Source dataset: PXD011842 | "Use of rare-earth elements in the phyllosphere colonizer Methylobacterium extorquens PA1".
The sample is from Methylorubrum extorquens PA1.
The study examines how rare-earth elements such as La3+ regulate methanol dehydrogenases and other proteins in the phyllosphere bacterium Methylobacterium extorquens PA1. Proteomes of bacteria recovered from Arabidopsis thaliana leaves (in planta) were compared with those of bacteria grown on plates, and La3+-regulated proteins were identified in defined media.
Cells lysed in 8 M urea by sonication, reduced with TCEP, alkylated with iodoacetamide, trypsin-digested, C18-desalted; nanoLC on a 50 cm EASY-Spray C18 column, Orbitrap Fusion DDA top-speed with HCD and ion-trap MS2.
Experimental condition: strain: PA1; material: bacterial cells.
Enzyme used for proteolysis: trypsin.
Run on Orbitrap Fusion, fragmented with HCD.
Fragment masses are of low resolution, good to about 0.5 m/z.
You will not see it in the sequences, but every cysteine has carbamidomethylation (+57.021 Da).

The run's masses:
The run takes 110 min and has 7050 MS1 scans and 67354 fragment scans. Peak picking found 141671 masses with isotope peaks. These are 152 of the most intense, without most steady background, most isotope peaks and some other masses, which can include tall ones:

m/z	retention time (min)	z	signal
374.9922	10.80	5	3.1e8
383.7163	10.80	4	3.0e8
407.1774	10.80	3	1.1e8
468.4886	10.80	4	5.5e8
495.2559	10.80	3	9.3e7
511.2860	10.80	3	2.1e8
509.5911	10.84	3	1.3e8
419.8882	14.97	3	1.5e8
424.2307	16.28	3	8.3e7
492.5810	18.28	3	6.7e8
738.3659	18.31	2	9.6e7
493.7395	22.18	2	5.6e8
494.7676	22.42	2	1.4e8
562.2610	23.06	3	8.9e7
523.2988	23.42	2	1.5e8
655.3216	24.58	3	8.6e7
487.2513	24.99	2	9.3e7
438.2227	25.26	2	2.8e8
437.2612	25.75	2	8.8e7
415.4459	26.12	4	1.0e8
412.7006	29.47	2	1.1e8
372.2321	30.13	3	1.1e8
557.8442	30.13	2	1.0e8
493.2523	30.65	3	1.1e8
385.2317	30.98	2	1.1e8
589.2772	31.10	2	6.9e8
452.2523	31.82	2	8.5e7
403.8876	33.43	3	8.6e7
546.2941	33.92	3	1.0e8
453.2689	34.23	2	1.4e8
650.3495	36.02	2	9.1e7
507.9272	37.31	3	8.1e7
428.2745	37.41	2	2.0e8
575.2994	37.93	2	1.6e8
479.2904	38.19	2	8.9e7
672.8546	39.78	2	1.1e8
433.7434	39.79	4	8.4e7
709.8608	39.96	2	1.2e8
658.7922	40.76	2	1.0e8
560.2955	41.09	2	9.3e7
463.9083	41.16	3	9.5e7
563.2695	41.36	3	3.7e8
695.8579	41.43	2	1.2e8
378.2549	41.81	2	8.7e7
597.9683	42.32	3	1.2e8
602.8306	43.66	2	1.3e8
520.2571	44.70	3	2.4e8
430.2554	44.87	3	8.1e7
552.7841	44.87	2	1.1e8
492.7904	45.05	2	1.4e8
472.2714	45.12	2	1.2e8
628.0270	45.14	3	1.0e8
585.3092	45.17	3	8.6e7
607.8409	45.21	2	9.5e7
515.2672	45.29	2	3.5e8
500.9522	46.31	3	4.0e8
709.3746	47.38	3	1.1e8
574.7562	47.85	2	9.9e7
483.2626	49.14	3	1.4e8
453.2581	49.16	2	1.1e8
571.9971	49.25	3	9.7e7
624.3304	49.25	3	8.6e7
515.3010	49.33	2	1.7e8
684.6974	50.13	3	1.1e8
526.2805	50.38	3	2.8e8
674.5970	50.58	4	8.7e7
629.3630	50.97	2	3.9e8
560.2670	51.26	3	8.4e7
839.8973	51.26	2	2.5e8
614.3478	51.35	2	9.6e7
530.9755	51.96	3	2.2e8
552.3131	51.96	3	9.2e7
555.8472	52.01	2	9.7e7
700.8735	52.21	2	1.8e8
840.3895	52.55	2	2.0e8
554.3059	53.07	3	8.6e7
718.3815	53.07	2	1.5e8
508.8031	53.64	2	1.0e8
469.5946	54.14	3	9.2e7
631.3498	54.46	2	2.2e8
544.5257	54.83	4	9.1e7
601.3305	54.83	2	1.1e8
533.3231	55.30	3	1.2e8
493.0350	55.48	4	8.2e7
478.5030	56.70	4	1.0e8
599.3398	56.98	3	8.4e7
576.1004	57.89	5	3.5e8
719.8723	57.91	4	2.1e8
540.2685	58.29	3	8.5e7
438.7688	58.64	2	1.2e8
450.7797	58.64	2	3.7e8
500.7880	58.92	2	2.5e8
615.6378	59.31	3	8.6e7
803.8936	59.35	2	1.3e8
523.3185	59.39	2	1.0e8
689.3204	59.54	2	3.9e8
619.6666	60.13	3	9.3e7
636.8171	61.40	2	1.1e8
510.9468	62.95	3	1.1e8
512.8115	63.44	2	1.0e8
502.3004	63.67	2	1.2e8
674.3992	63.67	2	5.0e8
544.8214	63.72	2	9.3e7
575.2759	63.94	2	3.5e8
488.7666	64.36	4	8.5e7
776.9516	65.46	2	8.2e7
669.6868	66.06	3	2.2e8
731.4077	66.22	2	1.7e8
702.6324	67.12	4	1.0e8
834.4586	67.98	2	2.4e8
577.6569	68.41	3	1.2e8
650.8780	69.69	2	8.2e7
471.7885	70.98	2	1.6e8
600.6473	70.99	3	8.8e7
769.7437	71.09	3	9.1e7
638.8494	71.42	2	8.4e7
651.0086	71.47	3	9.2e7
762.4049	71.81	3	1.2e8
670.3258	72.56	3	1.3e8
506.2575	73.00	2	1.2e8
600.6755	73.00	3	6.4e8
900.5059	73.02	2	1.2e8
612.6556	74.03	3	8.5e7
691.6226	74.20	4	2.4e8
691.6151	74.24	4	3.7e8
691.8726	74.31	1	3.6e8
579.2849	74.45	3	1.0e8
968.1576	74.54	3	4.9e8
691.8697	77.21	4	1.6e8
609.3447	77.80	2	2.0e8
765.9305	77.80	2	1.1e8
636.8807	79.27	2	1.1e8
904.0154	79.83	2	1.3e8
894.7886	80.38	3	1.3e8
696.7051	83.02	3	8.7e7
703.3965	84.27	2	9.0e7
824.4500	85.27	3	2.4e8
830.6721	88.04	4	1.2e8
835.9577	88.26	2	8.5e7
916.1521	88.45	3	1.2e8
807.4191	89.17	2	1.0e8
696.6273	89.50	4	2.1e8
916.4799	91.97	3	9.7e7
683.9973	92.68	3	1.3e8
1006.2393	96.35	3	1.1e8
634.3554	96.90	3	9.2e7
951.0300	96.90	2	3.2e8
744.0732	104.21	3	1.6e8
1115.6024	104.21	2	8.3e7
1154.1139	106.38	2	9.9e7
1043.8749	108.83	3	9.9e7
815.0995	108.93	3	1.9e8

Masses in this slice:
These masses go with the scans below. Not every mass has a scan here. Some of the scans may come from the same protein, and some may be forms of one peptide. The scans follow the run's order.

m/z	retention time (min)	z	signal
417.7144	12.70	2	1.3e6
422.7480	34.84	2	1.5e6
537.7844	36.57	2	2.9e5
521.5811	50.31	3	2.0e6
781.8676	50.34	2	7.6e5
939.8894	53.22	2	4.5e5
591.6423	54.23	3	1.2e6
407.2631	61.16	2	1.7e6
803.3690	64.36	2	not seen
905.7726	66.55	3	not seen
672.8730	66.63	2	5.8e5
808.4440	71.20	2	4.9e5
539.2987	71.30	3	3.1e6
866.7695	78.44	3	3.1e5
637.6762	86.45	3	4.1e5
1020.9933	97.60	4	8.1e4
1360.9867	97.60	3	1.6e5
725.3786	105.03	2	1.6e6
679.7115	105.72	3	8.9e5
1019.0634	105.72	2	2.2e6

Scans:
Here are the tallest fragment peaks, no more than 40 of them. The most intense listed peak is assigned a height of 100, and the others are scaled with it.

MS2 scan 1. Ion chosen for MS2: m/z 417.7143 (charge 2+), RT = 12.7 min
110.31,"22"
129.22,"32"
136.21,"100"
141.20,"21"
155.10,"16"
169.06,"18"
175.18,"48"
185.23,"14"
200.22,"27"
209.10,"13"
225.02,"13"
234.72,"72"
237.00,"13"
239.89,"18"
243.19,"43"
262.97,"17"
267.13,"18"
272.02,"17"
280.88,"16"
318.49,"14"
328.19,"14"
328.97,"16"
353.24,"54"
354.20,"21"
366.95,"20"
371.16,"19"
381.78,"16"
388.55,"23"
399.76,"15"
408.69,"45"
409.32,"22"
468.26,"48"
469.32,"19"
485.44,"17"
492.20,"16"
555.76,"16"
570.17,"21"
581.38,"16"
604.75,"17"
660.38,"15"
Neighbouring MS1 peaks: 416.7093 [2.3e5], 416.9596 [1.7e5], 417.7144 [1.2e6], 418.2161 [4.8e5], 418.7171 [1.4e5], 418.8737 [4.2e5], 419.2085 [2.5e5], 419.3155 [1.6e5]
Putative peptide: unknown

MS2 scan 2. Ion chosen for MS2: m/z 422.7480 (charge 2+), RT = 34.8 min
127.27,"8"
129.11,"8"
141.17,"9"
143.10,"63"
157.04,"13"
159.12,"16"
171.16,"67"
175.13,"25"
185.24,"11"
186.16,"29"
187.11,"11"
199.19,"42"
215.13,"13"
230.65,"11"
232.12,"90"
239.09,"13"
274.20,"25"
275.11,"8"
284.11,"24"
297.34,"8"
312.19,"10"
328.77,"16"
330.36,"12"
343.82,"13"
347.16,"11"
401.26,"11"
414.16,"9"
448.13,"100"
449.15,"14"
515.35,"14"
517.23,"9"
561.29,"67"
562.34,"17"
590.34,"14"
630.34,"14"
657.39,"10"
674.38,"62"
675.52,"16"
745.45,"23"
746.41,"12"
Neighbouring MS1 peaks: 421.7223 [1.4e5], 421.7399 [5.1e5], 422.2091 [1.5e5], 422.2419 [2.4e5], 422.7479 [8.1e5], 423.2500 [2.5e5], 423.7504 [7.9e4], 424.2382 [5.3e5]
Putative peptide: VALITDGR (99%)
Source protein: Dihydroxy-acid dehydratase (ilvD, A0A1P8QVI2, Methylorubrum extorquens)
Assignments: a2 (143.10); y1-H2O (157.04); b2 (171.16); y1 (175.13); y2-NH3 (215.13); y2 (232.12); b3 (284.11); y3 (347.16); y4 (448.13); y4 isotope (449.15); y5 (561.29); y5 isotope (562.34); y6-NH3 (657.39); y6 (674.38); y6 isotope (675.52); y7 (745.45); y7 isotope (746.41)

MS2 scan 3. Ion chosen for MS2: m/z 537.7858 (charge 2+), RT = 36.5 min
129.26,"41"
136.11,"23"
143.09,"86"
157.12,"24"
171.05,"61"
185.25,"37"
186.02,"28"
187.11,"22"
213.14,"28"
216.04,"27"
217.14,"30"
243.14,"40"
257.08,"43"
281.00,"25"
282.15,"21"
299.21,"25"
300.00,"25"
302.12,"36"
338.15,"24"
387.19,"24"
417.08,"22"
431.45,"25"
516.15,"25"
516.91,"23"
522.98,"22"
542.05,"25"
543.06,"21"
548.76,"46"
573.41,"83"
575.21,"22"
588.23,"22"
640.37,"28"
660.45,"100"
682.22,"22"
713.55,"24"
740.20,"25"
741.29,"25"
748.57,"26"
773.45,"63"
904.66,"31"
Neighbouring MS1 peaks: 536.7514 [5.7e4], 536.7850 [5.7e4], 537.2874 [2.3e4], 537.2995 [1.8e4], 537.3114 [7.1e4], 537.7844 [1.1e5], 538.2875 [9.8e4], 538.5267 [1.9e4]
Putative peptide: AVMLSPEATR (70%)
Source protein: SCP domain-containing protein (TK0001_0357, A0A2N9AHW7, Methylorubrum extorquens), if the peptide is right
Assignments: a2 (143.09); y1-H2O (157.12); b2 (171.05); b3 (302.12); a4 or y7 2+ (387.19); y5 (573.41); y6 (660.45); y7 (773.45); y8 (904.66)

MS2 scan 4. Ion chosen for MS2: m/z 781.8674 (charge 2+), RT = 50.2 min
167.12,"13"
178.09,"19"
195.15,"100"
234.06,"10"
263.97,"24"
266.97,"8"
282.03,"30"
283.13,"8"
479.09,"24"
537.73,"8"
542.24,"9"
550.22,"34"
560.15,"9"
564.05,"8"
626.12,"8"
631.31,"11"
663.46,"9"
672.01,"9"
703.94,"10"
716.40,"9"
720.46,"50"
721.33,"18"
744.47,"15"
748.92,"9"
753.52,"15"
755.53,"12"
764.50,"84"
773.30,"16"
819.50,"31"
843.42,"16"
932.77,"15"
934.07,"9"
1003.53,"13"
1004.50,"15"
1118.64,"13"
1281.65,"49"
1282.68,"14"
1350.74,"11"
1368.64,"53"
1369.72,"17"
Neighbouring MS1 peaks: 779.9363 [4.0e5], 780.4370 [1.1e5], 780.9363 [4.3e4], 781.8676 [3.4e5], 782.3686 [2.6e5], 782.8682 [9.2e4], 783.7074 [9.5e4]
Putative peptide: GHSYDALVGLAGCDK (99%)
Source protein: Dihydroxy-acid dehydratase (ilvD, A0A1P8QVI2, Methylorubrum extorquens)
Assignments: a2 (167.12); b2 (195.15); b3-H2O (263.97); b3 (282.03); y4 (479.09); b5-H2O (542.24); y5 (550.22); b5 (560.15); b6 (631.31); y6 (663.46); a7 (716.40); y7 (720.46); y7 isotope (721.33); b7 (744.47); y14 2+ (753.52); y8 (819.50); b8 (843.42); y9 (932.77); y10 (1003.53); y11 (1118.64); y12 (1281.65); y12 isotope (1282.68); y13-H2O (1350.74); y13 (1368.64); y13 isotope (1369.72)

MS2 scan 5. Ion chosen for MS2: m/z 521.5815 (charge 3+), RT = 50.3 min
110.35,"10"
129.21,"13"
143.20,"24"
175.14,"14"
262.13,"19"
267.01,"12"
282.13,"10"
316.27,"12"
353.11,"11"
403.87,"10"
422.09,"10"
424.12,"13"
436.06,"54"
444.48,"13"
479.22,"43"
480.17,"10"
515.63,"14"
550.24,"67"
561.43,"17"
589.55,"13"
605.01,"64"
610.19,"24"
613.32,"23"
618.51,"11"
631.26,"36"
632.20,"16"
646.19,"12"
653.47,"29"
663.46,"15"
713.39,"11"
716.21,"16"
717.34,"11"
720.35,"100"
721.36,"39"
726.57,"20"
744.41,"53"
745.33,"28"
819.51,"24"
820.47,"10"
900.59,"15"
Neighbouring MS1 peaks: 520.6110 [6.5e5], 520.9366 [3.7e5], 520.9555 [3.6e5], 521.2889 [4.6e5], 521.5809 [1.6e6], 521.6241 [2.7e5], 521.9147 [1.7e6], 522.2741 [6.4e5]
Same neutral mass as scan 4, in a different charge state and at about the same time. Recurring here: that scan's b3, b6, b7, y4, y5, y6, y7 and y8.
Putative peptide: GHSYDALVGLAGCDK (99%)
Source protein: Dihydroxy-acid dehydratase (ilvD, A0A1P8QVI2, Methylorubrum extorquens)
Assignments: y1-H2O (129.21); y2 (262.13); b3 (282.13); b6 2+ (316.27); y3 or b8 2+ (422.09); y4 (479.22); y4 isotope (480.17); parent-H2O 3+ (515.63); y5 (550.24); b6-H2O (613.32); b6 (631.26); b6 isotope (632.20); y6 (663.46); y7 (720.35); y7 isotope (721.36); b7 (744.41); b7 isotope (745.33); y8 (819.51); y8 isotope (820.47); b9 (900.59)

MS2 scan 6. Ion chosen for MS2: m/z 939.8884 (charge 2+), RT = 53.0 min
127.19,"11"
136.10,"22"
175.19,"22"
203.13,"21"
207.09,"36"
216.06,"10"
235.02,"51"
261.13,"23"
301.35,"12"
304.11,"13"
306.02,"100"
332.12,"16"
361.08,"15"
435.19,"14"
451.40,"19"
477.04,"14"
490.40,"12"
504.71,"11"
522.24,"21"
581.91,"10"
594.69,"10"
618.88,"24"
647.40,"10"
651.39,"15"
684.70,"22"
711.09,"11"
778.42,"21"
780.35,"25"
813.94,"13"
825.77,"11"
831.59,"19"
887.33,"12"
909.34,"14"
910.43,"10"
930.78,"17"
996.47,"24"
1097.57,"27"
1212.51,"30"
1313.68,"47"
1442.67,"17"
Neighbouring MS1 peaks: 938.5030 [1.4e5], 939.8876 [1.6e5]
Putative peptide: AYAMETDTSEEEAFER (99%)
Source protein: DUF5076 domain-containing protein (KEC54_15660, A0AAX3WBI4, Methylorubrum extorquens)
Assignments: imm(Y) (136.10); y1 (175.19); a2 (207.09); b2 (235.02); y2 (304.11); b3 (306.02); y3 (451.40); y4 (522.24); y5 (651.39); y13-H2O 2+ (778.42); y6 (780.35); y14-H2O 2+ (813.94); y7 (909.34); y7 isotope (910.43); parent-H2O 2+ (930.78); y8 (996.47); y9 (1097.57); y10 (1212.51); y11 (1313.68); y12 (1442.67)

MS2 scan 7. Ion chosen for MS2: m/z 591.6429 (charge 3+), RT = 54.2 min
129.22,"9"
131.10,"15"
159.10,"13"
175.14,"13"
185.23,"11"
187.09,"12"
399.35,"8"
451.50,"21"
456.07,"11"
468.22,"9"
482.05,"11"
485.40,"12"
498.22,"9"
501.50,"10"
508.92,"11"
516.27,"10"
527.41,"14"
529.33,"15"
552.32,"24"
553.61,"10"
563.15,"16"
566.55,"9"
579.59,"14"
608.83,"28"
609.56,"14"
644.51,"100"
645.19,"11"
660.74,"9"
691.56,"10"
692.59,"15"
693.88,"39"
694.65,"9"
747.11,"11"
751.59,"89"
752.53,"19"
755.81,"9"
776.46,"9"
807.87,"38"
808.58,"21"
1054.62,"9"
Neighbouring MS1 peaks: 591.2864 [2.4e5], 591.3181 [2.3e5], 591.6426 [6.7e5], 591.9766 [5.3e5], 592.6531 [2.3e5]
Putative peptide: GTLDVALSDEELAQRR (99%)
Source protein: Dihydroxy-acid dehydratase (ilvD, A0A1P8QVI2, Methylorubrum extorquens)
Assignments: a2 (131.10); b2 (159.10); y1 (175.14); y7 2+ (451.50); b5-H2O (468.22); b10 2+ or y13 3+ (501.50); y8 2+ (508.92); a6 (529.33); y9 2+ (552.32); y10 2+ (608.83); y11 2+ (644.51); y12 2+ (693.88); y13 2+ (751.59); y14 2+ (807.87)

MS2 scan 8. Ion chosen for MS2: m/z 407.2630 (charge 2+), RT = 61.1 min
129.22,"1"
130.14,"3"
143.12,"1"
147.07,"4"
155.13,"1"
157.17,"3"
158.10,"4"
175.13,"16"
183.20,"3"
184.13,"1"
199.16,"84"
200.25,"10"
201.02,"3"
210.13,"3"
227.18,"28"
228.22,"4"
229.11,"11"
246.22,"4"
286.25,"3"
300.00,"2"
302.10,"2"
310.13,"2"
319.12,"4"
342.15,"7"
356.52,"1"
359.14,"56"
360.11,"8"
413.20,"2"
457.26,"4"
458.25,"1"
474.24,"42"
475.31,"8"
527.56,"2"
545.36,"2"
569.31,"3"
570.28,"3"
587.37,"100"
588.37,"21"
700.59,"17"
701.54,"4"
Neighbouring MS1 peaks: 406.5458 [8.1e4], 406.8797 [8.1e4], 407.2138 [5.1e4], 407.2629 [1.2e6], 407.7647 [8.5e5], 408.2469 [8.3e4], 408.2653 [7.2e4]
Putative peptide: LLIDLAR (99%)
Source protein: DUF5076 domain-containing protein (KEC54_15660, A0AAX3WBI4, Methylorubrum extorquens)
Assignments: y1-H2O (157.17); y1-NH3 (158.10); y1 (175.13); a2 (199.16); b2-NH3 (210.13); b2 (227.18); y2-NH3 (229.11); y2 (246.22); y3 (359.14); y3 isotope (360.11); y4-NH3 (457.26); y4-NH3 isotope (458.25); y4 (474.24); y4 isotope (475.31); y5-H2O (569.31); y5-NH3 (570.28); y5 (587.37); y5 isotope (588.37); y6 (700.59); y6 isotope (701.54)

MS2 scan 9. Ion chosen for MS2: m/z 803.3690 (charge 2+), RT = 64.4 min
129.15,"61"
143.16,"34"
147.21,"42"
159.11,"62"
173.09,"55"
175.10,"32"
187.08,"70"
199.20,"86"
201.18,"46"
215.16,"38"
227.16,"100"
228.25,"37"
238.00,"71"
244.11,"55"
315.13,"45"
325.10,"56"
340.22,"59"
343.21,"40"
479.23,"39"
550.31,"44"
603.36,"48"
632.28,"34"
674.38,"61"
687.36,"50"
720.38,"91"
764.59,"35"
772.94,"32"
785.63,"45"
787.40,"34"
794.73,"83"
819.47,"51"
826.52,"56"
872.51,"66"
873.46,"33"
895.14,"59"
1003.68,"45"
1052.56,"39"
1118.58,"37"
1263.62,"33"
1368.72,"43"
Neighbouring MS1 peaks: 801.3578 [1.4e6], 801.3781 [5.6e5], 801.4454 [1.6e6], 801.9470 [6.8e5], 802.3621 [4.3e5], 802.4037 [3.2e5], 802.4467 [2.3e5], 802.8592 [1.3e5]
Relative to scan 5, this peptide measures about 43.00 Da heavier. Recurring here: scan 5's y4, y5, y7 and y8. Shifted by that mass: scan 5's b3 to 325.10, b6 to 674.38, b7 to 787.40.
Putative peptide: (carb)-GHSYDALVGLAGCDK (80%)
Source protein: Dihydroxy-acid dehydratase (ilvD, A0A1P8QVI2, Methylorubrum extorquens), if the peptide is right
Assignments: y1-H2O (129.15); y1 (147.21); b2 (238.00); b3 (325.10); y4 (479.23); y5 (550.31); b5 (603.36); b6 (674.38); y7 (720.38); b7 (787.40); parent-H2O 2+ (794.73); y8 (819.47); y10 (1003.68); y11 (1118.58); y13 (1368.72)

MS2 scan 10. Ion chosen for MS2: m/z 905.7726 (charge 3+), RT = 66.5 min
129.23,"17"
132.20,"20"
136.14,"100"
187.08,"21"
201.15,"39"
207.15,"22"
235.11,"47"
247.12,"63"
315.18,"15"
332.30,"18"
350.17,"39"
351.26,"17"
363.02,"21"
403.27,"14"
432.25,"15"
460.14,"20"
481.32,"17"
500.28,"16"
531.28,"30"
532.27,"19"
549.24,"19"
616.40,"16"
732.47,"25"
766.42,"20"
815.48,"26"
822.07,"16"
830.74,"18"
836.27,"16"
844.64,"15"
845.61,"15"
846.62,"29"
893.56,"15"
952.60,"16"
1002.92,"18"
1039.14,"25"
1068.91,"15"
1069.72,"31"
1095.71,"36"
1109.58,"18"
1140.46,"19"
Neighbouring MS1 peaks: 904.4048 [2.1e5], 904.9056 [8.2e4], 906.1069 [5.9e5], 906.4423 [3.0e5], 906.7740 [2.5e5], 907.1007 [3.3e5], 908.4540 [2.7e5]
Putative peptide: YAQSVGPAVNGAVTHPGGAGETNVYADI (90%)
Source protein: Dihydroxy-acid dehydratase (ilvD, A0A1P8QVI2, Methylorubrum extorquens)
Assignments: y1 (132.20); imm(Y) (136.14); a2 (207.15); b2 (235.11); y2 (247.12); b3 (363.02); b4-H2O (432.25); y4 (481.32); b5-H2O (531.28); b5 (549.24); b16-H2O 2+ (766.42); y17 2+ (836.27); b23 2+ (1068.91); y11 (1109.58)

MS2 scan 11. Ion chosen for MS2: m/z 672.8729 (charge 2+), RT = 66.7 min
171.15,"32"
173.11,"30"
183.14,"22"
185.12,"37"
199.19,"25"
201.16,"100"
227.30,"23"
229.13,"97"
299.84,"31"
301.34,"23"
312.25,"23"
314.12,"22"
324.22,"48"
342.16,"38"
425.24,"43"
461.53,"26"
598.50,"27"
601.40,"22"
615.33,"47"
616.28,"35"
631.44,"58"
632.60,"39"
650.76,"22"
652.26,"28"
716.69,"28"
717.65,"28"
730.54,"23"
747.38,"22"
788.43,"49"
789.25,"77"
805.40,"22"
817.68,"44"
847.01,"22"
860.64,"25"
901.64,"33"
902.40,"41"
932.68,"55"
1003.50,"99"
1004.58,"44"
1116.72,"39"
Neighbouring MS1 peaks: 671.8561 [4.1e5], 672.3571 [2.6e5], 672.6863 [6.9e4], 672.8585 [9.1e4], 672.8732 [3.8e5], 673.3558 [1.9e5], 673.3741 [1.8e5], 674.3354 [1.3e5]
Putative peptide: EVIADSVELTIR (99%)
Source protein: Dihydroxy-acid dehydratase (ilvD, A0A1P8QVI2, Methylorubrum extorquens)
Assignments: a2 (201.16); b2 (229.13); a3 (314.12); b3-H2O (324.22); b3 (342.16); b6 (615.33); y5 (631.44); y6 (730.54); y7 (817.68); y8 (932.68); y9 (1003.50); y9 isotope (1004.58); y10 (1116.72)

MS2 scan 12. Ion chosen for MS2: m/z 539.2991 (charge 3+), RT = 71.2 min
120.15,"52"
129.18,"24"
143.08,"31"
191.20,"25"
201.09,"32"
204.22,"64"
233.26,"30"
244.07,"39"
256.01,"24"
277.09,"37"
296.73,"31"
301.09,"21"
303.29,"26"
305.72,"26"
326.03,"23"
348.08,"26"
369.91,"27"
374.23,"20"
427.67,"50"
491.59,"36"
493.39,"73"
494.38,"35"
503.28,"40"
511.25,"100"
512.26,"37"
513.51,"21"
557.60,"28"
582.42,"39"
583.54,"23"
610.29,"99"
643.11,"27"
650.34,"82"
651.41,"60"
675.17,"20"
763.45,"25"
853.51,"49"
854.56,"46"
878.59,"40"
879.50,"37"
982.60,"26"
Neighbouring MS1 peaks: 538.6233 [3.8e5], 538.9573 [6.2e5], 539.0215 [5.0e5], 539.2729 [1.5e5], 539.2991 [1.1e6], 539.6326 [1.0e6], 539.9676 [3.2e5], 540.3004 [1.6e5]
Putative peptide: GRPVTVQDLFEAVGK (99%)
Source protein: Dihydroxy-acid dehydratase (ilvD, A0A1P8QVI2, Methylorubrum extorquens)
Assignments: imm(F) (120.15); y1-H2O (129.18); y2 (204.22); b5 2+ (256.01); y3 (303.29); b6 2+ (305.72); y6 2+ (326.03); b7 2+ (369.91); y4 (374.23); b8 2+ (427.67); y5 (503.28); b5 (511.25); b5 isotope (512.26); b10 2+ (557.60); b6 (610.29); y6 (650.34); y7 (763.45); b8 (853.51); y8 (878.59)

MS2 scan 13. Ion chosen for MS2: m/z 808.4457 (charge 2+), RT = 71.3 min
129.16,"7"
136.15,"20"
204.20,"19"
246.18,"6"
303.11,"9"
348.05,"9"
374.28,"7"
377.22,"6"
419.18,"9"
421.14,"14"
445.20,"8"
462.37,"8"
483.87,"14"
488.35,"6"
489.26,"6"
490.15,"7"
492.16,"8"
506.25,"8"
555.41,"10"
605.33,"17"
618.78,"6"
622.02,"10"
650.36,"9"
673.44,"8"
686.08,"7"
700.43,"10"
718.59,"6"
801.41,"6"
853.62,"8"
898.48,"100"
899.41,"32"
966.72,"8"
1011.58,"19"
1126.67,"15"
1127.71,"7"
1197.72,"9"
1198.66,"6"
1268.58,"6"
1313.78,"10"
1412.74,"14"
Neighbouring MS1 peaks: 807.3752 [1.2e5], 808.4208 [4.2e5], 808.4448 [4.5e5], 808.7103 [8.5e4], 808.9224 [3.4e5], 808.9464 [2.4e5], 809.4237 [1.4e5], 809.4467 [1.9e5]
Same neutral mass as scan 12, in a different charge state and at about the same time. Recurring here: that scan's b8, y2, y3, y4 and y6.
Putative peptide: GRPVTVQDLFEAVGK (90%)
Source protein: Dihydroxy-acid dehydratase (ilvD, A0A1P8QVI2, Methylorubrum extorquens)
Assignments: y1-H2O (129.16); y2 (204.20); y3 (303.11); y4 (374.28); b9 2+ (483.87); b11 2+ (622.02); y6 (650.36); b8 (853.62); b9 (966.72); b12 (1313.78); b13 (1412.74)

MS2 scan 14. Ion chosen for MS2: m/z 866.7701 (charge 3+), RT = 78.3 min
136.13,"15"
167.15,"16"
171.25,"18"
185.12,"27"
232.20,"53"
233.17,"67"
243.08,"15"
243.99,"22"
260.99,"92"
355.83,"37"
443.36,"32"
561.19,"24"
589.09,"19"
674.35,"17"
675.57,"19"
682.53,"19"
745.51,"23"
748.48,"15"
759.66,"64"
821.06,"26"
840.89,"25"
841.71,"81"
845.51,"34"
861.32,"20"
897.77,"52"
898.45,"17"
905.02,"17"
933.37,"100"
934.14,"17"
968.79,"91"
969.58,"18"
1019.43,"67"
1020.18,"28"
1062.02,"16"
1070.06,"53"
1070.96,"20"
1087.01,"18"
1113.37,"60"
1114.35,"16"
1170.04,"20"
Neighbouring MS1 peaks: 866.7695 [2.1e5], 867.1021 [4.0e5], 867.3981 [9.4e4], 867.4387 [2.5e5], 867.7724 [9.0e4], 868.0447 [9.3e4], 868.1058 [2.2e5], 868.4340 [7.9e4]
Relative to scan 2, this peptide measures about 1753.81 Da heavier. The peaks in common include scan 2's y2, y5, y6 and y7.
Putative peptide: EMLSTTAALYGQGMGDKVALITDGR (90%)
Source protein: Dihydroxy-acid dehydratase (ilvD, A0A1P8QVI2, Methylorubrum extorquens)
Assignments: imm(Y) (136.13); y2 (232.20); a2 (233.17); b2-H2O (243.08); b2 (260.99); y5 (561.19); y6 (674.35); y7 (745.51); y15 2+ (759.66); y16 2+ (840.89); y17 2+ (897.77); y18 2+ (933.37); y19 2+ (968.79); b20 2+ or y20 2+ (1019.43); y22 2+ (1113.37); y23 2+ (1170.04)

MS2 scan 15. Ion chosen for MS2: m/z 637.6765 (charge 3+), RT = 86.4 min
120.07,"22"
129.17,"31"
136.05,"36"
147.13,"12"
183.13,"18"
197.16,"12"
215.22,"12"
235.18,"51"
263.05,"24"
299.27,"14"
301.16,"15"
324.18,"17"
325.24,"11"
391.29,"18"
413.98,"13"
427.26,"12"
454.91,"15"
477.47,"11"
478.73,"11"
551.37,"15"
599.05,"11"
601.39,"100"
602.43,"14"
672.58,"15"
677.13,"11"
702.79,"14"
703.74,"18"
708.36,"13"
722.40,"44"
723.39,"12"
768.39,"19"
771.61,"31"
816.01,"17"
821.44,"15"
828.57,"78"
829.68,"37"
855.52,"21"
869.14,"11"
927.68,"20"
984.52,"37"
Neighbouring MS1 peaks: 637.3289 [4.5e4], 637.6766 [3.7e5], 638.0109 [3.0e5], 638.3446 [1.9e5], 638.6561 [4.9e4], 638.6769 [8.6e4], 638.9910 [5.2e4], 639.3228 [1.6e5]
Putative peptide: YVAKDMFEVGGIPLLMK (99%)
Source protein: Dihydroxy-acid dehydratase (ilvD, A0A1P8QVI2, Methylorubrum extorquens)
Assignments: imm(F) (120.07); y1-H2O (129.17); imm(Y) (136.05); y1 (147.13); a2 (235.18); y5 2+ (301.16); y3 (391.29); y5 (601.39); b6 (708.36); y7 (771.61); y15-H2O 2+ (816.01); y8 (828.57); y8 isotope (829.68); b7 (855.52); y9 (927.68); b8 (984.52)

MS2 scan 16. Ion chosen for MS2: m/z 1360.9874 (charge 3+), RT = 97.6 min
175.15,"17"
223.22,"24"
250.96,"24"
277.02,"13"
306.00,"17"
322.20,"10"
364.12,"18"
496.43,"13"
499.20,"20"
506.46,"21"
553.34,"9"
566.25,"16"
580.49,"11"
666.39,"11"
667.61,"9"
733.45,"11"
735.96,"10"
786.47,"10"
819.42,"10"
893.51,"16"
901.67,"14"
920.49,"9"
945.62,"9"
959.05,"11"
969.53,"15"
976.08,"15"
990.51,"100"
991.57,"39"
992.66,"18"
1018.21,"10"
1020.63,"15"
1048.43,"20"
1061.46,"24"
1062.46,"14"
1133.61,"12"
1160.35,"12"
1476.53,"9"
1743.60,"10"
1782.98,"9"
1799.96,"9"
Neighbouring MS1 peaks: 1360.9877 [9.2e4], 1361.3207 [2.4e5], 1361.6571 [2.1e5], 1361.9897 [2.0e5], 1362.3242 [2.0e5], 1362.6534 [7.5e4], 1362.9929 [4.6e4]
Putative peptide: SYLYAMGLTTEQIHQPLVGVASCWNEAAPCNISLMR (90%)
Source protein: Dihydroxy-acid dehydratase (ilvD, A0A1P8QVI2, Methylorubrum extorquens)
Assignments: y1 (175.15); a2 (223.22); b2 (250.96); y2 (306.00); b3 (364.12); a4 (499.20); y4 (506.46); y6 (733.45); b7 (786.47); y7 (893.51); y8 (990.51); y8 isotope (991.57); y9 (1061.46); y9 isotope (1062.46)

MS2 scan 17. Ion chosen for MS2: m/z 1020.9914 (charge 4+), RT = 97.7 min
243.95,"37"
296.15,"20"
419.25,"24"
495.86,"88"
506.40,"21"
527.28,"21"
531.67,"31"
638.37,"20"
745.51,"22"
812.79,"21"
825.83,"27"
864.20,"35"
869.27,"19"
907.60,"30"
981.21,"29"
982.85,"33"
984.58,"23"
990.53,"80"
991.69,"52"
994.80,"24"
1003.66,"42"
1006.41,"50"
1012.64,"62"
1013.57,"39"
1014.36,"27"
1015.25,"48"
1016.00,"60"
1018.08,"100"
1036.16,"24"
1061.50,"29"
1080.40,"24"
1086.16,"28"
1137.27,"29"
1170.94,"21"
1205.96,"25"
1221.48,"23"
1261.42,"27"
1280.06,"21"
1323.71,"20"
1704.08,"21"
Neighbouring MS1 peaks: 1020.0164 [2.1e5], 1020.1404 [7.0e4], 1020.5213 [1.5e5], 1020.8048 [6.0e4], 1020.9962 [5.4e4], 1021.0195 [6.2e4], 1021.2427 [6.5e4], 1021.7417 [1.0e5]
The same neutral mass as scan 16, at another charge and at about the same time. The peaks in common include that scan's y4, y8 and y9.
Putative peptide: SYLYAMGLTTEQIHQPLVGVASCWNEAAPCNISLMR (90%)
Source protein: Dihydroxy-acid dehydratase (ilvD, A0A1P8QVI2, Methylorubrum extorquens)
Assignments: y3 (419.25); y8 2+ (495.86); y4 (506.40); b4 (527.28); y9 2+ (531.67); b15 2+ (869.27); y8 (990.53); y8 isotope (991.69); y9 (1061.50); b21 2+ (1137.27); y11 (1261.42)

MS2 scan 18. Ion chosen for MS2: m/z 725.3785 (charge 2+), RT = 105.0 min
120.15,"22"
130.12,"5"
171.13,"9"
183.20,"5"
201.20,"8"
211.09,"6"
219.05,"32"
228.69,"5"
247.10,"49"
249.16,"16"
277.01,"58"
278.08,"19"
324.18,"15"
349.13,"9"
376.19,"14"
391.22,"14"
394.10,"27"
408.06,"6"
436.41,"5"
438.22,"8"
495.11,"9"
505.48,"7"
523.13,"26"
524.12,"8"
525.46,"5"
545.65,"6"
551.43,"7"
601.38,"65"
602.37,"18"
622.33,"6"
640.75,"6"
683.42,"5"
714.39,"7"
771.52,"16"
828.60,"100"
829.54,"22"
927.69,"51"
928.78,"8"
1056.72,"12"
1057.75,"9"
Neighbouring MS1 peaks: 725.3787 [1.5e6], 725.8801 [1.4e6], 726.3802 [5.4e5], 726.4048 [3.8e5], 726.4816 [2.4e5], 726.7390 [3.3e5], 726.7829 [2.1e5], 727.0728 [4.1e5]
Relative to scan 15, the neutral mass is about 461.27 Da lighter. Recurring here: scan 15's y3, y5, y7, y8 and y9. Moved by the same mass: that scan's b6 to 247.10 (b2 here), b7 to 394.10 (b3 here), b8 to 523.13 (b4 here).
Putative peptide: DMFEVGGIPLLMK (99%)
Source protein: Dihydroxy-acid dehydratase (ilvD, A0A1P8QVI2, Methylorubrum extorquens)
Assignments: imm(F) (120.15); y1-NH3 (130.12); a2 (219.05); b2 (247.10); b3-H2O (376.19); y3 (391.22); b3 (394.10); a4 (495.11); b4 (523.13); b4 isotope (524.12); y5 (601.38); y5 isotope (602.37); b5 (622.33); y6 (714.39); y7 (771.52); y8 (828.60); y8 isotope (829.54); y9 (927.69); y9 isotope (928.78); y10 (1056.72); y10 isotope (1057.75)

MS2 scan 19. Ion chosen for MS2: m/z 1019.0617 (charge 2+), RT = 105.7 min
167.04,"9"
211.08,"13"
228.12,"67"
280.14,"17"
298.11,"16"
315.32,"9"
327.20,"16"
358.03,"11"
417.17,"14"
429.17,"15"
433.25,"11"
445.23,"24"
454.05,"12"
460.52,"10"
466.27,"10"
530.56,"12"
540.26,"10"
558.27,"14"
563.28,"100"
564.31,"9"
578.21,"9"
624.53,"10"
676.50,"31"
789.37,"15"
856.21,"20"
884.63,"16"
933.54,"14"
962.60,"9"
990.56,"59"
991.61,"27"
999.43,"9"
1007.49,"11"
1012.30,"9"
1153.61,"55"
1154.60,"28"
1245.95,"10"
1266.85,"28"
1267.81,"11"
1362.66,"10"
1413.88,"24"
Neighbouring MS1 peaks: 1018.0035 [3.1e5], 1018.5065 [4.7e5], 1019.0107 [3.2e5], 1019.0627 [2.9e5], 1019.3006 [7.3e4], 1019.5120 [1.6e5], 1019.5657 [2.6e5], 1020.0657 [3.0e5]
Putative peptide: LNVPSIFIYGGSILPGSFR (99%)
Source protein: Dihydroxy-acid dehydratase (ilvD, A0A1P8QVI2, Methylorubrum extorquens)
Assignments: b2-NH3 (211.08); b2 (228.12); b3 (327.20); y4 (466.27); y5 (563.28); y5 isotope (564.31); b6 (624.53); y6 (676.50); y7 (789.37); y16 2+ (856.21); b8 (884.63); y9 (933.54); y18 2+ (962.60); y10 (990.56); y10 isotope (991.61); y11 (1153.61); y11 isotope (1154.60); y12 (1266.85); y12 isotope (1267.81); y13 (1413.88)

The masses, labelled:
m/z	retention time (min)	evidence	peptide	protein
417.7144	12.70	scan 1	unknown	-
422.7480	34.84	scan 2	VALITDGR	ilvD
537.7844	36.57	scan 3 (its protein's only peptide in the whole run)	AVMLSPEATR (uncertain)	SCP domain-containing protein (A0A2N9AHW7), if the peptide is right (rests on one peptide)
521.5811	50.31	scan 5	GHSYDALVGLAGCDK	ilvD
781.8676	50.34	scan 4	GHSYDALVGLAGCDK	ilvD
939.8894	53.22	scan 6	AYAMETDTSEEEAFER	DUF5076 domain-containing protein (A0AAX3WBI4)
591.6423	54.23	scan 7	GTLDVALSDEELAQRR	ilvD
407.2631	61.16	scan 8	LLIDLAR	DUF5076 domain-containing protein (A0AAX3WBI4)
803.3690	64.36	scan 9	(carb)-GHSYDALVGLAGCDK (uncertain)	ilvD, if the peptide is right
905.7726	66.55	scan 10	YAQSVGPAVNGAVTHPGGAGETNVYADI	ilvD
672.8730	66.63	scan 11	EVIADSVELTIR	ilvD
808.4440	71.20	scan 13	GRPVTVQDLFEAVGK	ilvD
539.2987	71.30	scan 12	GRPVTVQDLFEAVGK	ilvD
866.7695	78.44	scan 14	EMLSTTAALYGQGMGDKVALITDGR	ilvD
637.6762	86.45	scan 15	YVAKDMFEVGGIPLLMK	ilvD
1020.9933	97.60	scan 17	SYLYAMGLTTEQIHQPLVGVASCWNEAAPCNISLMR	ilvD
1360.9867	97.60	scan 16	SYLYAMGLTTEQIHQPLVGVASCWNEAAPCNISLMR	ilvD
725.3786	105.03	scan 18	DMFEVGGIPLLMK	ilvD
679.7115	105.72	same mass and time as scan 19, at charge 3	LNVPSIFIYGGSILPGSFR	ilvD
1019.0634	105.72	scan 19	LNVPSIFIYGGSILPGSFR	ilvD

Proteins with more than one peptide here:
- Scans 2, 4, 5, 7, 10, 11, 12, 13, 14, 15, 16, 17, 18 and 19: 11 peptides of Dihydroxy-acid dehydratase (ilvD, A0A1P8QVI2, Methylorubrum extorquens). These scans cover residues 27-62, 105-131, 143-176, 319-335, 453-477, 516-531 and 549-576 of its 576 residues. Scan 9 may belong here too.
- Scans 6 and 8: 2 peptides of DUF5076 domain-containing protein (KEC54_15660, A0AAX3WBI4, Methylorubrum extorquens). These scans cover residues 49-55 and 60-75 of its 92 residues.